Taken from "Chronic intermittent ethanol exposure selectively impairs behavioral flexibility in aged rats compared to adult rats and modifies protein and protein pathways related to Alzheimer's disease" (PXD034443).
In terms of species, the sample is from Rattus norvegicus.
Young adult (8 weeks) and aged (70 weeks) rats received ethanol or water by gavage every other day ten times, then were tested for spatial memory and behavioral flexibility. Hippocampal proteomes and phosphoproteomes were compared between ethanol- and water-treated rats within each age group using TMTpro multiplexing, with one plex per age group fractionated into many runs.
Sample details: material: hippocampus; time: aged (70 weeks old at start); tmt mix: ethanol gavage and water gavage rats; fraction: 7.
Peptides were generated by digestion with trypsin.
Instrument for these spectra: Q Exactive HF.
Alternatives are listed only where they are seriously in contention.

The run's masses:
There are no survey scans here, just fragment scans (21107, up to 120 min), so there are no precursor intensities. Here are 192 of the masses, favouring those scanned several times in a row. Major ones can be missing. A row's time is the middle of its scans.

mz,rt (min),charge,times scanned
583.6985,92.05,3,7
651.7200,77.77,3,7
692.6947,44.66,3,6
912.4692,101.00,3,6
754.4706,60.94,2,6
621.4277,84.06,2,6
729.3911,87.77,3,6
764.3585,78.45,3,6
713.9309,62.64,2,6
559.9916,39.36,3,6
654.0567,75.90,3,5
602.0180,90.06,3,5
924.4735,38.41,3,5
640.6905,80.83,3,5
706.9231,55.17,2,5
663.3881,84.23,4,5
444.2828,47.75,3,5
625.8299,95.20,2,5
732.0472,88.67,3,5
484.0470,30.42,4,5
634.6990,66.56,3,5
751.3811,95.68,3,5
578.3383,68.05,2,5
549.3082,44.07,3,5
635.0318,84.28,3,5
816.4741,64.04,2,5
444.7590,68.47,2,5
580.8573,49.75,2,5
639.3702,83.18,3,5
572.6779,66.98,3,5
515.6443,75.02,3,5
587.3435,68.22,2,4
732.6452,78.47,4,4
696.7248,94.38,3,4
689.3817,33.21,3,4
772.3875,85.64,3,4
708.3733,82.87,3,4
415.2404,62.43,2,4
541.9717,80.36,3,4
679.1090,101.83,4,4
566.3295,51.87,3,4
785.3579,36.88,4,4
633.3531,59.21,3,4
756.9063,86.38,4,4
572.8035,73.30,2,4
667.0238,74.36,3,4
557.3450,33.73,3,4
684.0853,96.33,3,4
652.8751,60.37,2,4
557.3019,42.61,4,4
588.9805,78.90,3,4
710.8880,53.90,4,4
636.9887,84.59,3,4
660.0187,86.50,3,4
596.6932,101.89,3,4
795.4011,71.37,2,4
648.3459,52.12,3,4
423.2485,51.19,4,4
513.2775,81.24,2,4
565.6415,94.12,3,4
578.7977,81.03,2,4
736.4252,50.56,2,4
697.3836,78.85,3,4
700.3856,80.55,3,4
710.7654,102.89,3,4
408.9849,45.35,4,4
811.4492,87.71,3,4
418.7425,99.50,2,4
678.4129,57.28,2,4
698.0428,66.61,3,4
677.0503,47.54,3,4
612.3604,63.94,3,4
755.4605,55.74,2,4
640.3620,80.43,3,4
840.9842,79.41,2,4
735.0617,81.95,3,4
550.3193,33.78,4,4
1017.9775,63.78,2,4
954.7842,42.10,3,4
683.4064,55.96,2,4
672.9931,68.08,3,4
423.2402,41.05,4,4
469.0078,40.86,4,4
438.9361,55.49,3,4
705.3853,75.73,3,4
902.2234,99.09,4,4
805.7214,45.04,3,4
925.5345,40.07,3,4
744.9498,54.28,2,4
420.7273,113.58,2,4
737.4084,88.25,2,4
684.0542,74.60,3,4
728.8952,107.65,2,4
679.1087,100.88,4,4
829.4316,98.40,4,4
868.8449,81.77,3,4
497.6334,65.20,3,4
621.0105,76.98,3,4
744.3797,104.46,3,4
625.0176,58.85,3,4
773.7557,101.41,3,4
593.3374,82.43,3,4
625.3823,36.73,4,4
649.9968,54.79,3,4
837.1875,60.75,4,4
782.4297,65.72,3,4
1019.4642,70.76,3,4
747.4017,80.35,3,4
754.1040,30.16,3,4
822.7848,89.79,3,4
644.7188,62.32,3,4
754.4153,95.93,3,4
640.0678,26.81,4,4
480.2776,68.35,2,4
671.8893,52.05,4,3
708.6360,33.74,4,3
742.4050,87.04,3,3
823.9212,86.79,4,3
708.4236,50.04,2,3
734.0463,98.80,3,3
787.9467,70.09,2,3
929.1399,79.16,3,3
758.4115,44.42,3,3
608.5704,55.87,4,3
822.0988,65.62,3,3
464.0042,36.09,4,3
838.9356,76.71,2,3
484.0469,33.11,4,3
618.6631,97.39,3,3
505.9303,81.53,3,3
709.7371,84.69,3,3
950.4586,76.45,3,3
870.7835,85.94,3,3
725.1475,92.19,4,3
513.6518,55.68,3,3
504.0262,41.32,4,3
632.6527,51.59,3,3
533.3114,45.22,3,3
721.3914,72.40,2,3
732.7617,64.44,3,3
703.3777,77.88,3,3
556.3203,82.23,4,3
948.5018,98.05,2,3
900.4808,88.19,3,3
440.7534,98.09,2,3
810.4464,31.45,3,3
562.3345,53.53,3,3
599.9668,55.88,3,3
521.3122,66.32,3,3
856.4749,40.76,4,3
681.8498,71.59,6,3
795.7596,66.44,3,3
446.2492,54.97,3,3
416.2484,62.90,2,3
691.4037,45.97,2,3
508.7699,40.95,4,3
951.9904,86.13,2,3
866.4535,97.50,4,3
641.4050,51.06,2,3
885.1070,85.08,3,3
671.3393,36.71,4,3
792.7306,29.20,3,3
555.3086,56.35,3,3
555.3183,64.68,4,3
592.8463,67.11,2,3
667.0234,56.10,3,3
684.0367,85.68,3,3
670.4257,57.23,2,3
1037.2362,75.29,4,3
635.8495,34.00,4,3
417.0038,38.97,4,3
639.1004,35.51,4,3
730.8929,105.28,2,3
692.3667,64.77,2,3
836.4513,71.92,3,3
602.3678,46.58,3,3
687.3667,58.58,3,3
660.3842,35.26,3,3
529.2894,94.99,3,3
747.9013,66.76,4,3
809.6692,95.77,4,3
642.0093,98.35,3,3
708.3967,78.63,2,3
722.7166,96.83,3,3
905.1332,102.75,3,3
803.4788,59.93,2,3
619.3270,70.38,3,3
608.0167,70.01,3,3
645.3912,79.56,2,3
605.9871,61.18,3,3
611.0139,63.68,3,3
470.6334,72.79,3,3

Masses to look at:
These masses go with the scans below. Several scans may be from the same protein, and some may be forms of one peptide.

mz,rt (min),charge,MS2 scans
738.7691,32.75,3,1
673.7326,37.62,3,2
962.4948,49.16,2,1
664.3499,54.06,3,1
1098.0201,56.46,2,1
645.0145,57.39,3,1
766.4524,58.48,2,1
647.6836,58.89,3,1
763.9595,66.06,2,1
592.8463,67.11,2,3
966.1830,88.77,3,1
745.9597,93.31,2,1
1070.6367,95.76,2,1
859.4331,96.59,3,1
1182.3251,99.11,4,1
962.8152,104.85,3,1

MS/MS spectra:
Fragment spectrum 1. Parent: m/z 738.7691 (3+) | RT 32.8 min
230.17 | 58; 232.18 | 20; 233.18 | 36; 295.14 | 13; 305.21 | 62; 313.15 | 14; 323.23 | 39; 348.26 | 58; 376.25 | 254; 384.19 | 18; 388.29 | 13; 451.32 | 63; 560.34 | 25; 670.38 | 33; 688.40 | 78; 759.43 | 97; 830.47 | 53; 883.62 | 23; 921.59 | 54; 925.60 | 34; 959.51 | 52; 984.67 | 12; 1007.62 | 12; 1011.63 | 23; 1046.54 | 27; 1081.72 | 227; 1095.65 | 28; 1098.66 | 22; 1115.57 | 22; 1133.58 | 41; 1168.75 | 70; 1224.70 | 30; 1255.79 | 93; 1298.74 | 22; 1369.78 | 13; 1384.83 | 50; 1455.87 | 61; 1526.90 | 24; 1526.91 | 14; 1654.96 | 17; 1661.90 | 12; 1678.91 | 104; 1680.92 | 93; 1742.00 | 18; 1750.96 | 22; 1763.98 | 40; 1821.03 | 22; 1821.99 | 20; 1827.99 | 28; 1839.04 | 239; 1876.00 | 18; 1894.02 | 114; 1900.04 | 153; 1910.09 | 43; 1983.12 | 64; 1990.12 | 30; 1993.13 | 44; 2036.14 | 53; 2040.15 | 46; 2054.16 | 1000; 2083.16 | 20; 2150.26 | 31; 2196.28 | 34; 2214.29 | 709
First choice: [TMTpro]-APSQAAESSPTK[TMTpro]K[TMTpro]
Confidence in the match: 0.99
From: Similar to RalBP1 associated Eps domain containing protein 2 (RalBP1-interacting protein 2) (Predicted) (Reps2, A6K2P2)
Ions assigned:
295.14 internal PSQ-H2O
305.21 cleaved tag
313.15 internal PSQ
348.26 a1
376.25 b1
384.19 internal PSQA
451.32 y1
560.34 b3
670.38 b4-H2O
688.40 b4
759.43 b5
830.47 b6
883.62 y2
959.51 b7
984.67 y3
1046.54 b8
1081.72 y4
1115.57 b9-H2O
1133.58 b9
1168.75 y5
1255.79 y6
1384.83 y7
1455.87 y8
1526.90 y9
1654.96 y10
1742.00 y11
1763.98 b12
1821.03 y12-H2O
1839.04 y12
2214.29 p

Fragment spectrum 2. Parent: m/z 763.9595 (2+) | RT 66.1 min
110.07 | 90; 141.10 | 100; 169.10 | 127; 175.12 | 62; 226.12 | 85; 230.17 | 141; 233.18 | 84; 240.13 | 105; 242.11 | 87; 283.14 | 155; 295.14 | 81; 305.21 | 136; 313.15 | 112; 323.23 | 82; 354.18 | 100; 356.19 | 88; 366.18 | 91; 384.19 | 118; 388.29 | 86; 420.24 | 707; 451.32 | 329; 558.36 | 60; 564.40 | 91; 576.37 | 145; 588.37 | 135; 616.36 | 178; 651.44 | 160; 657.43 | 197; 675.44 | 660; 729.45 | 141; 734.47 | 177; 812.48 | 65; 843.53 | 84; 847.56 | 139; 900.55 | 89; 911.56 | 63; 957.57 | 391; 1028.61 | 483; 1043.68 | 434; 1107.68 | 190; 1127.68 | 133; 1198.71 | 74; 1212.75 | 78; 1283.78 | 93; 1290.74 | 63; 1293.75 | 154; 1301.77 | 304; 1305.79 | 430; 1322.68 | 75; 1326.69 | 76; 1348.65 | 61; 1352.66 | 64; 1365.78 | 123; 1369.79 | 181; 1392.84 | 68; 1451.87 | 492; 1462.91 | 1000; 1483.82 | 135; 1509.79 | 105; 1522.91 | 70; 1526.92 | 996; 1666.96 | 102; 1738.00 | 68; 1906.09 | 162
First choice: [TMTpro]-DPVLM[Oxidation]SLK[TMTpro]
Confidence in the match: 0.99
From: Coronin (Coro2b, F1LMV9)
Ions assigned:
305.21 cleaved tag
420.24 b1
451.32 y1
564.40 y2
588.37 a3
616.36 b3
651.44 y3
729.45 b4
734.47 y4-CH4SO
812.48 b5-CH4SO
847.56 y5-CH4SO
911.56 y5
1043.68 y7-CH4SO
1107.68 y7
1526.92 p

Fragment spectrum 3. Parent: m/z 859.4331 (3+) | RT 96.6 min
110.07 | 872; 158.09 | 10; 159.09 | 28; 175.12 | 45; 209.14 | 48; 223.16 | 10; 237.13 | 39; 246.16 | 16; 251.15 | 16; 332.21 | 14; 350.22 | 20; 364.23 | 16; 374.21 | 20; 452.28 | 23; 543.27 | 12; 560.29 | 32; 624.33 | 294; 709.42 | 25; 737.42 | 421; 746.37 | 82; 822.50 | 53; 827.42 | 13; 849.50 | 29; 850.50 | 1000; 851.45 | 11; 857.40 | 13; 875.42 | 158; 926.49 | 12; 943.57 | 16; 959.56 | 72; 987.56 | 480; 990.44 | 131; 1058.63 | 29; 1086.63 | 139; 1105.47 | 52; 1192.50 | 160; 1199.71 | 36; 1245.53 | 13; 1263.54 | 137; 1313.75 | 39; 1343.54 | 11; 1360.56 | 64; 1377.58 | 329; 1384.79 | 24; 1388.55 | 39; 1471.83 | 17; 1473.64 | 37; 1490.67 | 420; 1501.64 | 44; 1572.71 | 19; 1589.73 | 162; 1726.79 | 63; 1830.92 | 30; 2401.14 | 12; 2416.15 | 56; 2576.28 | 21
First choice: [TMTpro]-FGDILHVINASDDEWWQAR
Confidence in the match: 0.99
From: Disks large homolog 1 (Dlg1, Q62696)
Ions assigned:
110.07 H immonium
158.09 y1-NH3
159.09 W immonium
175.12 y1
209.14 internal HV-CO
223.16 internal LH-CO
237.13 internal HV
246.16 y2
251.15 internal LH
350.22 internal LHV
364.23 internal ILH
374.21 y3
452.28 b1
543.27 y4-NH3
560.29 y4
624.33 b3
709.42 a4
737.42 b4
746.37 y5
822.50 a5
850.50 b5
851.45 b13(2+)
857.40 y6-H2O
875.42 y6
959.56 a6
987.56 b6
990.44 y7
1058.63 a7
1086.63 b7
1105.47 y8
1192.50 y9
1199.71 b8
1245.53 y10-H2O
1263.54 y10
1313.75 b9
1360.56 y11-NH3
1377.58 y11
1384.79 b10
1471.83 b11
1473.64 y12-NH3
1490.67 y12
1572.71 y13-NH3
1589.73 y13
1726.79 y14
1830.92 b14
2576.28 p

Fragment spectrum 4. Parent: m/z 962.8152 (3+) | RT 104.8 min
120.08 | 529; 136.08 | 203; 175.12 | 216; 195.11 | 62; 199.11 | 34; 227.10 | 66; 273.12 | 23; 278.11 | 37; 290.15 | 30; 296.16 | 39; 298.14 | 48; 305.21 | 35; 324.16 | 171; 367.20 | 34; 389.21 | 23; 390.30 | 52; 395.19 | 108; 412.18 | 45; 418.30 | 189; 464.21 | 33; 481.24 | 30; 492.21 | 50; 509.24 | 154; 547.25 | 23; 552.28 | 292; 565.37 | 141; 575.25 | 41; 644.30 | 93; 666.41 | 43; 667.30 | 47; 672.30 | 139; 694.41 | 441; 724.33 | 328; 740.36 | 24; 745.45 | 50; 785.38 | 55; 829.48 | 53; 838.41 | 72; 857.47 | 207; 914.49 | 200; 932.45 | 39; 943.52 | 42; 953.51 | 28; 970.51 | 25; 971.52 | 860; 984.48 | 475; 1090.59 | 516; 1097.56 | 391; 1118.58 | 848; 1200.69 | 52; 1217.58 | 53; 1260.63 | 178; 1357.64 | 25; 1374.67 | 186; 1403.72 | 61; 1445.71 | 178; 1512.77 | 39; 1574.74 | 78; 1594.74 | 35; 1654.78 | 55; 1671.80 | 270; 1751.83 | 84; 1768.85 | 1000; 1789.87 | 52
First choice: [TMTpro]-LFEYGGFPPEANYLFLGDYVDR
Confidence in the match: 0.99
From: Serine/threonine-protein phosphatase PP1-beta catalytic subunit (Ppp1cb, P62142)
Ions assigned:
120.08 F immonium
136.08 Y immonium
175.12 y1
195.11 y3(2+)
199.11 internal PE-CO
227.10 internal PE
273.12 y2-NH3
278.11 internal NY
290.15 y2
298.14 internal PEA
305.21 cleaved tag
324.16 internal PPE
389.21 y3
390.30 a1
395.19 internal PPEA
412.18 internal PEAN
418.30 b1
509.24 internal PPEAN
552.28 y4
565.37 b2
575.25 internal PEANY
666.41 a3
667.30 y5
672.30 internal PPEANY
694.41 b3
724.33 y6
829.48 a4
857.47 b4
914.49 b5
943.52 a6
953.51 b6-H2O
971.52 b6
984.48 y8
1090.59 a7
1097.56 y9
1118.58 b7
1260.63 y10
1357.64 y11-NH3
1374.67 y11
1445.71 y12
1512.77 b11
1574.74 y13
1654.78 y14-NH3
1671.80 y14
1751.83 y15-NH3
1768.85 y15
1789.87 b13

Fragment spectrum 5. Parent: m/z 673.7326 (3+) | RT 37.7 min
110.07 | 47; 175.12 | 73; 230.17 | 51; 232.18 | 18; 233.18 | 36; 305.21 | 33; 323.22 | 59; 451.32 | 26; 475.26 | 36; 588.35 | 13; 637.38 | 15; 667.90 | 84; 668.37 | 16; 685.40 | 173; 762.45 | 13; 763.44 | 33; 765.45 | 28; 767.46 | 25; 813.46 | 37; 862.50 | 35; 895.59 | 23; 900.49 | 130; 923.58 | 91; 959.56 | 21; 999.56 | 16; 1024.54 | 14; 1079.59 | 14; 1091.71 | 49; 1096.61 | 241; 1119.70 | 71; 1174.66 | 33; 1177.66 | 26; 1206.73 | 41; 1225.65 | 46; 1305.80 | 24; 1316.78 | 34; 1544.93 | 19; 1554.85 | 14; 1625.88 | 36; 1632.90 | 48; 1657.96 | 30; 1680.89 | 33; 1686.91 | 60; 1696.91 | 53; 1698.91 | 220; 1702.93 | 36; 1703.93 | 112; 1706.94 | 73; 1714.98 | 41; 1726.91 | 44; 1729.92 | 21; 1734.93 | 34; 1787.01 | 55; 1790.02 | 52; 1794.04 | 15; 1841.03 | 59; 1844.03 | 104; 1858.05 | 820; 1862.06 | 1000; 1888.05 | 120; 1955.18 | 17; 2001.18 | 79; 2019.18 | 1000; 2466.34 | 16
First choice: [TMTpro]-GK[TMTpro]EPVSQPIGGSVR
Confidence in the match: 0.99
From: non-specific serine/threonine protein kinase (Mast4, A0ABK0M1X8)
Ions assigned:
175.12 y1
305.21 cleaved tag
475.26 y5
588.35 y6
667.90 b7(2+)
668.37 y7-NH3
685.40 y7
813.46 y8
895.59 a3
900.49 y9
923.58 b3
999.56 y10
1079.59 y11-NH3
1091.71 a5
1096.61 y11
1119.70 b5
1206.73 b6
1225.65 y12
1316.78 b7-H2O
1544.93 b9
1657.96 y13
2019.18 p

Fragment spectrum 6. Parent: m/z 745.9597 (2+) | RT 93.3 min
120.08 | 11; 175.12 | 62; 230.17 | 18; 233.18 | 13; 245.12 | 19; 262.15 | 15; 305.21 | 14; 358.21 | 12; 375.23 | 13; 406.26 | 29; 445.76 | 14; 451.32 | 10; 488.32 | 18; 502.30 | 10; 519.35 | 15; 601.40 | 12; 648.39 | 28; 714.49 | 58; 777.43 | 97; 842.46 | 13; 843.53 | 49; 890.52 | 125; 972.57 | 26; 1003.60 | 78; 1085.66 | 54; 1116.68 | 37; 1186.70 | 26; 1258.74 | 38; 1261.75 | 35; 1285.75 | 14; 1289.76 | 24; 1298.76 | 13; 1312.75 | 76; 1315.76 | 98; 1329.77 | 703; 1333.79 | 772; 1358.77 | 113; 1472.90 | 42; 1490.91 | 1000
First choice: none found

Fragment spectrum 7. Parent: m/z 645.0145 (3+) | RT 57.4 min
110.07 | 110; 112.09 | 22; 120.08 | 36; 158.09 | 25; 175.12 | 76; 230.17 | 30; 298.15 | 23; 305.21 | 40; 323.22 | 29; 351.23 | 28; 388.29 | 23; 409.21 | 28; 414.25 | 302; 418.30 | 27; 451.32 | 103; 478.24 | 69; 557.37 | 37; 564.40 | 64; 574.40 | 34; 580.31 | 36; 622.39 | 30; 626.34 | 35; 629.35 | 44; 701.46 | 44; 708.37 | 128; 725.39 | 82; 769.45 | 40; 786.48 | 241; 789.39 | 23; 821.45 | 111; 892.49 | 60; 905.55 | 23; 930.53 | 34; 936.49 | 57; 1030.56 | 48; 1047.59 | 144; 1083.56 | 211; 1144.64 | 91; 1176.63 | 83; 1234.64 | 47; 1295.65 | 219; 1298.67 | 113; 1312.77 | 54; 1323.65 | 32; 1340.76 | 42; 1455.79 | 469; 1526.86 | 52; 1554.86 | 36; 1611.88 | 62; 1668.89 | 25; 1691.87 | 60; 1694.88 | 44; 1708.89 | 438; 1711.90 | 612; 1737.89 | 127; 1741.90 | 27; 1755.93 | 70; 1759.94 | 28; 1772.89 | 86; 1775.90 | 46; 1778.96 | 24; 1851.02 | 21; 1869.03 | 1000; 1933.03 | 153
First choice: [TMTpro]-LRPDFGGPPVDVGM[Oxidation]R
Confidence in the match: 0.99
From: Gamma-aminobutyric acid receptor subunit beta-1 (Gabrb1, P15431)
Ions assigned:
112.09 R-NH3 immonium
120.08 F immonium
158.09 y1-NH3
175.12 y1
305.21 cleaved tag
409.21 internal PPVD
414.25 y4-CH4SO
418.30 b1
478.24 y4
557.37 b2-NH3
574.40 b2
725.39 y7-CH4SO
769.45 b4-NH3
786.48 b4
789.39 y7
936.49 y10-CH4SO
1030.56 b7-NH3
1047.59 b7
1083.56 y11-CH4SO
1144.64 b8
1312.77 a10
1340.76 b10
1455.79 b11
1526.86 a12
1554.86 b12
1611.88 b13
1741.90 b14-NH3
1933.03 p

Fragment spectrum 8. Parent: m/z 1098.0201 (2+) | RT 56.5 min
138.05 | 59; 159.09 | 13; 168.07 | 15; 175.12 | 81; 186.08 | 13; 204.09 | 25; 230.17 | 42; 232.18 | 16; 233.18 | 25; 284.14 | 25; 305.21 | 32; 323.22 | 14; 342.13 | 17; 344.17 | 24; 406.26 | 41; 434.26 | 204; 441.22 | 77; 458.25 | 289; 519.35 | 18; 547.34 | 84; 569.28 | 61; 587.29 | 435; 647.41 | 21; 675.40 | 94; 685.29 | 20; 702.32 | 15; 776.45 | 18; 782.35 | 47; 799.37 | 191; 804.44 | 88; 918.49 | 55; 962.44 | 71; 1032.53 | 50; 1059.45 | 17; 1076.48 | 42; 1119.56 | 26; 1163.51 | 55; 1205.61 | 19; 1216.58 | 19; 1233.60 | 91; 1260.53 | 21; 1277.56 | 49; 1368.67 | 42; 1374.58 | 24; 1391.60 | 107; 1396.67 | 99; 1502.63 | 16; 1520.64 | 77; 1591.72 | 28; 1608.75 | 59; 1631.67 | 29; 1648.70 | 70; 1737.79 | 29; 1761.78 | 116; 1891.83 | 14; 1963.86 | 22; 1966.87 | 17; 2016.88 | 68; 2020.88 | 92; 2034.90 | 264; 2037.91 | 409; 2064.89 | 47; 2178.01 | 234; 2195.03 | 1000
First choice: [TMTpro]-ELQENNSNYPDEPWR
Confidence in the match: 0.99
From: Similar to RalBP1 associated Eps domain containing protein 2 (RalBP1-interacting protein 2) (Predicted) (Reps2, A6K2P2)
Ions assigned:
159.09 W immonium
175.12 y1
284.14 internal PW
305.21 cleaved tag
342.13 internal PDE
344.17 y2-NH3
406.26 a1
434.26 b1
441.22 y3-NH3
458.25 y3
519.35 a2
547.34 b2
569.28 y4-H2O
587.29 y4
647.41 a3
675.40 b3
685.29 y5-NH3
702.32 y5
776.45 a4
782.35 y6-NH3
799.37 y6
804.44 b4
918.49 b5
962.44 y7
1032.53 b6
1059.45 y8-NH3
1076.48 y8
1119.56 b7
1163.51 y9
1205.61 a8
1216.58 b8-NH3
1233.60 b8
1260.53 y10-NH3
1277.56 y10
1368.67 a9
1374.58 y11-NH3
1391.60 y11
1396.67 b9
1502.63 y12-H2O
1520.64 y12
1591.72 b11-NH3
1608.75 b11
1631.67 y13-NH3
1648.70 y13
1737.79 b12
1761.78 y14
2195.03 p

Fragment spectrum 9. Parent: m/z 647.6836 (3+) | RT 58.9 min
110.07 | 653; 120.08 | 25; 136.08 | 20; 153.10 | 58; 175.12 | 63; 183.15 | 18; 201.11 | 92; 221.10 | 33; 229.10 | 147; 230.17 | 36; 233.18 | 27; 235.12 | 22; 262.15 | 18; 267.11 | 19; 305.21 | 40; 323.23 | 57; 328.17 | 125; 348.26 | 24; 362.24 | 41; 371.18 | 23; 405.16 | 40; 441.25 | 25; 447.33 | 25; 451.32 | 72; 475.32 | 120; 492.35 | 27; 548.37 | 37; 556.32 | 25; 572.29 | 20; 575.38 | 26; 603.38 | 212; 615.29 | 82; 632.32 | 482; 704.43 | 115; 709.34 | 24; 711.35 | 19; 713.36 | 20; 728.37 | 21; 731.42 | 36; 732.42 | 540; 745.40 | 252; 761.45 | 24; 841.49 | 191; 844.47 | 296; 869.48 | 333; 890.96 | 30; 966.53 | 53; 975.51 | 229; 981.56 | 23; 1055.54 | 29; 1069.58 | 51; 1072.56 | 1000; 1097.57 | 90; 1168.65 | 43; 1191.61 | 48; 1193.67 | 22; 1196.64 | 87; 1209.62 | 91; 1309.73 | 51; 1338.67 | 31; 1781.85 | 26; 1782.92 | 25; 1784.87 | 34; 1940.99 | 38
First choice: [TMTpro]-GLQEHPMVLPIC[Carbamidomethyl]SR
Confidence in the match: 0.99
From: Valine--tRNA ligase, mitochondrial (Vars2, Q6MG21)
Ions assigned:
110.07 H immonium
175.12 y1
201.11 internal PM-CO
229.10 internal PM
235.12 internal HP
262.15 y2
267.11 internal EH
305.21 cleaved tag
328.17 internal PMV
362.24 b1
371.18 internal PIC[Carbamidomethyl]
405.16 y3-NH3
441.25 internal PMVL
447.33 a2
475.32 b2
575.38 a3
603.38 b3
615.29 y5-NH3
632.32 y5
704.43 a4
728.37 y6-NH3
732.42 b4
745.40 y6
841.49 a5
844.47 y7
869.48 b5
966.53 b6
975.51 y8
1055.54 y9-NH3
1069.58 a7
1072.56 y9
1097.57 b7
1168.65 a8
1191.61 y10-H2O
1196.64 b8
1209.62 y10
1309.73 b9
1338.67 y11

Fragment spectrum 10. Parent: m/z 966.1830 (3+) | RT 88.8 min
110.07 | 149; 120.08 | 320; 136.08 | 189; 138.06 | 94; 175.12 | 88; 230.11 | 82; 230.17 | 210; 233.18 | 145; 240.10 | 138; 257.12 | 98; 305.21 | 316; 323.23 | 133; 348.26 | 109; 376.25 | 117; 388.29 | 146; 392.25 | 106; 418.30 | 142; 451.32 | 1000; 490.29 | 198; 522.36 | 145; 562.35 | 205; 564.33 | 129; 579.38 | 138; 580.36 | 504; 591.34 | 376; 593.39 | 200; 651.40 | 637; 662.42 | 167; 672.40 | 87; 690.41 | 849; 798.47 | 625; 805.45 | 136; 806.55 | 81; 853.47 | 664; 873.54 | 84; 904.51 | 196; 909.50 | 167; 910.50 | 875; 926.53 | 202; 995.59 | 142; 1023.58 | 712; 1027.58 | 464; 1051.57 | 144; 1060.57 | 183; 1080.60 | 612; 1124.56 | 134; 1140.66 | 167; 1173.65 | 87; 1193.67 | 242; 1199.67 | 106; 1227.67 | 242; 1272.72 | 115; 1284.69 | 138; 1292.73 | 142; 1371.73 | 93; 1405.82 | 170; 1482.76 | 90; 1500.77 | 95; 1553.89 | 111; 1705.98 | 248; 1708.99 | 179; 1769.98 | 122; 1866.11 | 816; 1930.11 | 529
First choice: [TMTpro]-ANTVYGLGFGSEQQLTQFAEK[TMTpro]
Confidence in the match: 0.99
From: Homer protein homolog 3 (Homer3, Q9Z2X5)
Ions assigned:
120.08 F immonium
136.08 Y immonium
230.11 internal TQ
257.12 internal QQ
305.21 cleaved tag
348.26 a1
376.25 b1
451.32 y1
490.29 b2
562.35 y2-H2O
580.36 y2
591.34 b3
651.40 y3
662.42 a4
672.40 b4-H2O
690.41 b4
798.47 y4
853.47 b5
909.50 y5-NH3
910.50 b6
926.53 y5
995.59 a7
1023.58 b7
1027.58 y6
1080.60 b8
1140.66 y7
1199.67 a9
1227.67 b9
1284.69 b10
1371.73 b11
1482.76 b12-H2O
1500.77 b12

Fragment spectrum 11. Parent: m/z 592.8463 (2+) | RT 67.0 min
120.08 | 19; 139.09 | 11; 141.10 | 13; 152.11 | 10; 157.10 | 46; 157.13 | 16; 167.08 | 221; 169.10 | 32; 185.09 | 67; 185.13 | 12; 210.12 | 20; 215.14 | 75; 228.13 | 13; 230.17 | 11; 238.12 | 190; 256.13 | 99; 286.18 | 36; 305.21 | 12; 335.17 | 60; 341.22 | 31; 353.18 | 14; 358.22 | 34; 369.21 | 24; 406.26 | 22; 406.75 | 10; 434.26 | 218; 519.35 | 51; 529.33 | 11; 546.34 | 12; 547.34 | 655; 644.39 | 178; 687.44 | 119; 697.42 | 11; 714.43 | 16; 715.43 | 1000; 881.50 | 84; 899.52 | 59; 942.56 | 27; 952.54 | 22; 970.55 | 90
First choice: no confident match

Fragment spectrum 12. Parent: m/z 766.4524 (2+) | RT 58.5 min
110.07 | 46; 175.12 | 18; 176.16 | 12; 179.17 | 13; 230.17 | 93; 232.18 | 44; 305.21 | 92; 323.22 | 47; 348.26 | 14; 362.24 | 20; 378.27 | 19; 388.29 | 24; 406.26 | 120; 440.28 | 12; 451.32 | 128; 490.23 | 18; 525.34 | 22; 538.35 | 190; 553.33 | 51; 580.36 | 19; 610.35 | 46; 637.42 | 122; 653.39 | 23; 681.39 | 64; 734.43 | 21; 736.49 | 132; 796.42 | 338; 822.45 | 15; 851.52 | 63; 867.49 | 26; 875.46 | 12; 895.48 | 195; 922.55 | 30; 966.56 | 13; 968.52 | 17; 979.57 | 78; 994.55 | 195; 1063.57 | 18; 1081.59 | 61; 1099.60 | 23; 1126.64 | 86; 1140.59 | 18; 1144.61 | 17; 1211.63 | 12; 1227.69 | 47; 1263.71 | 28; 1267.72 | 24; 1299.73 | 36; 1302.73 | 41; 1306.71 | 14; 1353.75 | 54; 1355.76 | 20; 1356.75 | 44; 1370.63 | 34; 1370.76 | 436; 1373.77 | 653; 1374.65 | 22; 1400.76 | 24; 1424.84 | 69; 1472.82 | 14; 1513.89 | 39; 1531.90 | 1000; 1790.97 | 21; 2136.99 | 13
First choice: [TMTpro]-TFGADVVSK[TMTpro]
Confidence in the match: 0.99
From: Serine/threonine-protein phosphatase PP1-beta catalytic subunit (Ppp1cb, P62142)
Ions assigned:
305.21 cleaved tag
378.27 a1
406.26 b1
451.32 y1
525.34 a2
538.35 y2
553.33 b2
610.35 b3
637.42 y3
653.39 a4
681.39 b4
736.49 y4
796.42 b5
851.52 y5
867.49 a6
895.48 b6
922.55 y6
966.56 a7
979.57 y7
994.55 b7
1063.57 b8-H2O
1081.59 b8
1126.64 y8
1531.90 p

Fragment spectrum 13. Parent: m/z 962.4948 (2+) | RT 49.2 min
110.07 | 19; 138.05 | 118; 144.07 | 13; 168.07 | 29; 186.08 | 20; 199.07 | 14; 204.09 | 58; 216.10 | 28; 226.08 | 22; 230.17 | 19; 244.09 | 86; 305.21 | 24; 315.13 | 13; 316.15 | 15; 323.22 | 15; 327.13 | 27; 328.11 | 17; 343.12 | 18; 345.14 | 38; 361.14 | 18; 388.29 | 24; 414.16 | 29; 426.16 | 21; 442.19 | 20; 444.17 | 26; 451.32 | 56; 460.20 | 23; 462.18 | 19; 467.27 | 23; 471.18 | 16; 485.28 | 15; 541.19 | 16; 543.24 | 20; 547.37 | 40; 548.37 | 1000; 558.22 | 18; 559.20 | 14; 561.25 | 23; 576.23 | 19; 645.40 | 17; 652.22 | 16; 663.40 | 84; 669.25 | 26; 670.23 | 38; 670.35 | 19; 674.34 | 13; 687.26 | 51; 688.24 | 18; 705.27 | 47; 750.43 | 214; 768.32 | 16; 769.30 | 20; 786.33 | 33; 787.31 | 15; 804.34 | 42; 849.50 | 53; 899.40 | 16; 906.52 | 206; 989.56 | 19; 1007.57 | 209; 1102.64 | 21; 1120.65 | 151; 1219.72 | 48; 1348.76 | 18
First choice: NETSGSEVLTGVSDPK[TMTpro]
Confidence in the match: 0.99
From: Gamma-aminobutyric acid receptor subunit beta-1 (Gabrb1, P15431)
Ions assigned:
216.10 a2
226.08 b2-H2O
244.09 b2
305.21 cleaved tag
316.15 internal SEV
327.13 b3-H2O
328.11 b3-NH3
345.14 b3
361.14 internal SGSE
414.16 b4-H2O
451.32 y1
471.18 b5-H2O
548.37 y2
558.22 b6-H2O
559.20 b6-NH3
576.23 b6
663.40 y3
687.26 b7-H2O
688.24 b7-NH3
705.27 b7
750.43 y4
786.33 b8-H2O
787.31 b8-NH3
804.34 b8
849.50 y5
899.40 b9-H2O
906.52 y6
989.56 y7-H2O
1007.57 y7
1102.64 y8-H2O
1120.65 y8
1219.72 y9
1348.76 y10

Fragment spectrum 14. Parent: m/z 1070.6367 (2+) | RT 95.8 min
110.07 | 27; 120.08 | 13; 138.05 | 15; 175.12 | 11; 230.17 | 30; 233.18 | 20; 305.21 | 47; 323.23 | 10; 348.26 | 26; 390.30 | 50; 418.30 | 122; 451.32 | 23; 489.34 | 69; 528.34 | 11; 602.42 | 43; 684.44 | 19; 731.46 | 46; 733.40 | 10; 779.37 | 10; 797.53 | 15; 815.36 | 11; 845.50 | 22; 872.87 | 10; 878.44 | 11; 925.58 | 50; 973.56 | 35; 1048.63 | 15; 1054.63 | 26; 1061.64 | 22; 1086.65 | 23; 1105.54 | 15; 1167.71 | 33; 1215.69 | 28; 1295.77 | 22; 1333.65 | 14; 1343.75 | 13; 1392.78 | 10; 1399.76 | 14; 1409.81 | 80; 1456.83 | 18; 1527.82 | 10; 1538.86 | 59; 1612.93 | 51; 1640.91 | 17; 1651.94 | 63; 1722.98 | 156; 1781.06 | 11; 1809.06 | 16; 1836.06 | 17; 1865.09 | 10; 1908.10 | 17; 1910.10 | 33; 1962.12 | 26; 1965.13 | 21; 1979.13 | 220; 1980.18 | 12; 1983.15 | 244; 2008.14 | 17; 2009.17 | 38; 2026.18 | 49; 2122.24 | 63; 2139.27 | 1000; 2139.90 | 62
First choice: [TMTpro]-IALENQLEQLRPVTVL
Confidence in the match: 0.99
From: Similar to RalBP1 associated Eps domain containing protein 2 (RalBP1-interacting protein 2) (Predicted) (Reps2, A6K2P2)
Ions assigned:
305.21 cleaved tag
390.30 a1
418.30 b1
489.34 b2
528.34 y5
602.42 b3
684.44 y6
731.46 b4
797.53 y7
845.50 b5
925.58 y8
973.56 b6
1054.63 y9
1061.64 p-H2O(2+)
1086.65 b7
1167.71 y10
1215.69 b8
1295.77 y11
1343.75 b9
1392.78 y12-NH3
1409.81 y12
1456.83 b10
1538.86 y13
1612.93 b11
1651.94 y14
1722.98 y15
1781.06 a13
1809.06 b13
1910.10 b14
2009.17 b15

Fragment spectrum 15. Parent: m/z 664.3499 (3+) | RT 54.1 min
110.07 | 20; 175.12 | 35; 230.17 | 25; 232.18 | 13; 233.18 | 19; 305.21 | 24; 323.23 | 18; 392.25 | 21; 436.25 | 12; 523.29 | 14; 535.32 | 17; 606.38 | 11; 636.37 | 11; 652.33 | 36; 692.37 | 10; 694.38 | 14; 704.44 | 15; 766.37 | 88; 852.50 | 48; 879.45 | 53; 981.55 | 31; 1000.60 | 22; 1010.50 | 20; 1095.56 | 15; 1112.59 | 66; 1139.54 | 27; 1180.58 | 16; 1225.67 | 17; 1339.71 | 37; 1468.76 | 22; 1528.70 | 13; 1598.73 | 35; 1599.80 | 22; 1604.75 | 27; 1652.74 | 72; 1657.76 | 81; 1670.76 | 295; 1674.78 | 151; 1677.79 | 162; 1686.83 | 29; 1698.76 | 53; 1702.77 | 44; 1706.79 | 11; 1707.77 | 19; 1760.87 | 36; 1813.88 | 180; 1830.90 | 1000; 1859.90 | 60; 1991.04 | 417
First choice: [TMTpro]-SMENIMEMNK[TMTpro]R
Confidence in the match: 0.99
From: Disks large homolog 1 (Dlg1, Q62696)
Ions assigned:
175.12 y1
305.21 cleaved tag
392.25 b1
523.29 b2
652.33 b3
704.44 y3-NH3
766.37 b4
852.50 y4
879.45 b5
981.55 y5
1010.50 b6
1095.56 y6-NH3
1112.59 y6
1139.54 b7
1225.67 y7
1339.71 y8
1468.76 y9
1599.80 y10
1991.04 p

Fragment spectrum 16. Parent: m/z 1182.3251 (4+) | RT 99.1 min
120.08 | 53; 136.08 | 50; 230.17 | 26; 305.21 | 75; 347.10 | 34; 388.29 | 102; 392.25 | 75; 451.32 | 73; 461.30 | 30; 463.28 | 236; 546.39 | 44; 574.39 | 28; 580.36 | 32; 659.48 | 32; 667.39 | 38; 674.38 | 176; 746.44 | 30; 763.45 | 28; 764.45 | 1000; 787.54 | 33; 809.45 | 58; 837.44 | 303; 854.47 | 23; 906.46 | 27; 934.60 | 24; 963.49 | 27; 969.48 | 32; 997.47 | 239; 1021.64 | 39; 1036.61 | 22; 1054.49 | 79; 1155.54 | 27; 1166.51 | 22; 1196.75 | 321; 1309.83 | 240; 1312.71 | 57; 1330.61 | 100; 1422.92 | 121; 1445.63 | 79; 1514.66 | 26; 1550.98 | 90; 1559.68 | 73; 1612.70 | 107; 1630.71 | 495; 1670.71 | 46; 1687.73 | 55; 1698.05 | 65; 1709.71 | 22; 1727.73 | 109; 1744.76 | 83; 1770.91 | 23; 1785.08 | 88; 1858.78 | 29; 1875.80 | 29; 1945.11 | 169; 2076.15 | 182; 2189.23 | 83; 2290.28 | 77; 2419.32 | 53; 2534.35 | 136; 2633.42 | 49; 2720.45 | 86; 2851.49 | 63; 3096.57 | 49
First choice: [TMTpro]-SAPNYC[Carbamidomethyl]GEFDNAGGMMSVDETLMC[Carbamidomethyl]SFQILK[TMTpro]PSEK[TMTpro]
Confidence in the match: 0.99
From: Serine/threonine-protein phosphatase PP1-beta catalytic subunit (Ppp1cb, P62142)
Ions assigned:
120.08 F immonium
136.08 Y immonium
305.21 cleaved tag
347.10 internal C[Carbamidomethyl]GE
392.25 b1
451.32 y1
463.28 b2
546.39 internal LK[TMTpro]
580.36 y2
659.48 internal ILK[TMTpro]
667.39 y3
674.38 b4
746.44 y4-H2O
764.45 y4
787.54 internal QILK[TMTpro]
809.45 a5
837.44 b5
969.48 a6
997.47 b6
1054.49 b7
1166.51 b8-NH3
1196.75 y5
1309.83 y6
1330.61 b9
1422.92 y7
1445.63 b10
1550.98 y8
1559.68 b11
1612.70 b12-H2O
1630.71 b12
1670.71 b13-NH3
1687.73 b13
1698.05 y9
1727.73 b14-NH3
1744.76 b14
1785.08 y10
1858.78 b15-NH3
1875.80 b15
1945.11 y11
2076.15 y12
2189.23 y13
2290.28 y14
2419.32 y15
2534.35 y16
2633.42 y17
2720.45 y18
2851.49 y19
3096.57 y22

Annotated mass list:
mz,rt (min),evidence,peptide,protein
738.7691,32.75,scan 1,[TMTpro]-APSQAAESSPTK[TMTpro]K[TMTpro],Reps2
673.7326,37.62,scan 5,[TMTpro]-GK[TMTpro]EPVSQPIGGSVR,Mast4
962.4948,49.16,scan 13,NETSGSEVLTGVSDPK[TMTpro],Gabrb1
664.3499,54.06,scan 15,[TMTpro]-SMENIMEMNK[TMTpro]R,Dlg1
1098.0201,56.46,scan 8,[TMTpro]-ELQENNSNYPDEPWR,Reps2
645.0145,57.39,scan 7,[TMTpro]-LRPDFGGPPVDVGM[Oxidation]R,Gabrb1
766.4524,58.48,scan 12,[TMTpro]-TFGADVVSK[TMTpro],Ppp1cb
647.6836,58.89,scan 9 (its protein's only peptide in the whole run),[TMTpro]-GLQEHPMVLPIC[Carbamidomethyl]SR,Vars2 (rests on one peptide)
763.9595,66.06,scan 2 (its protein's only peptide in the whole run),[TMTpro]-DPVLM[Oxidation]SLK[TMTpro],Coro2b (rests on one peptide)
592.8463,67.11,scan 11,unassigned,-
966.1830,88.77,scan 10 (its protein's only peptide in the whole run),[TMTpro]-ANTVYGLGFGSEQQLTQFAEK[TMTpro],Homer3 (rests on one peptide)
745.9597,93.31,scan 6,unassigned,-
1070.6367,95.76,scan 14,[TMTpro]-IALENQLEQLRPVTVL,Reps2
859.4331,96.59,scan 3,[TMTpro]-FGDILHVINASDDEWWQAR,Dlg1
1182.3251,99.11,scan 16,[TMTpro]-SAPNYC[Carbamidomethyl]GEFDNAGGMMSVDETLMC[Carbamidomethyl]SFQILK[TMTpro]PSEK[TMTpro],Ppp1cb
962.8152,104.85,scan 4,[TMTpro]-LFEYGGFPPEANYLFLGDYVDR,Ppp1cb

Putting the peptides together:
- Scans 1, 8 and 14: 3 peptides of Similar to RalBP1 associated Eps domain containing protein 2 (RalBP1-interacting protein 2) (Predicted) (Reps2, A6K2P2). These scans cover residues 251-265, 531-543 and 634-649 of its 649 residues.
- Scans 3 and 15: 2 peptides of Disks large homolog 1 (Dlg1, Q62696). These scans cover residues 608-626 and 841-851 of its 911 residues.
- Scans 4, 12 and 16: 3 peptides of Serine/threonine-protein phosphatase PP1-beta catalytic subunit (Ppp1cb, P62142). These scans cover residues 74-95, 225-233 and 267-300 of its 327 residues.
- Scans 7 and 13: 2 peptides of Gamma-aminobutyric acid receptor subunit beta-1 (Gabrb1, P15431). These scans cover residues 52-66 and 376-391 of its 474 residues.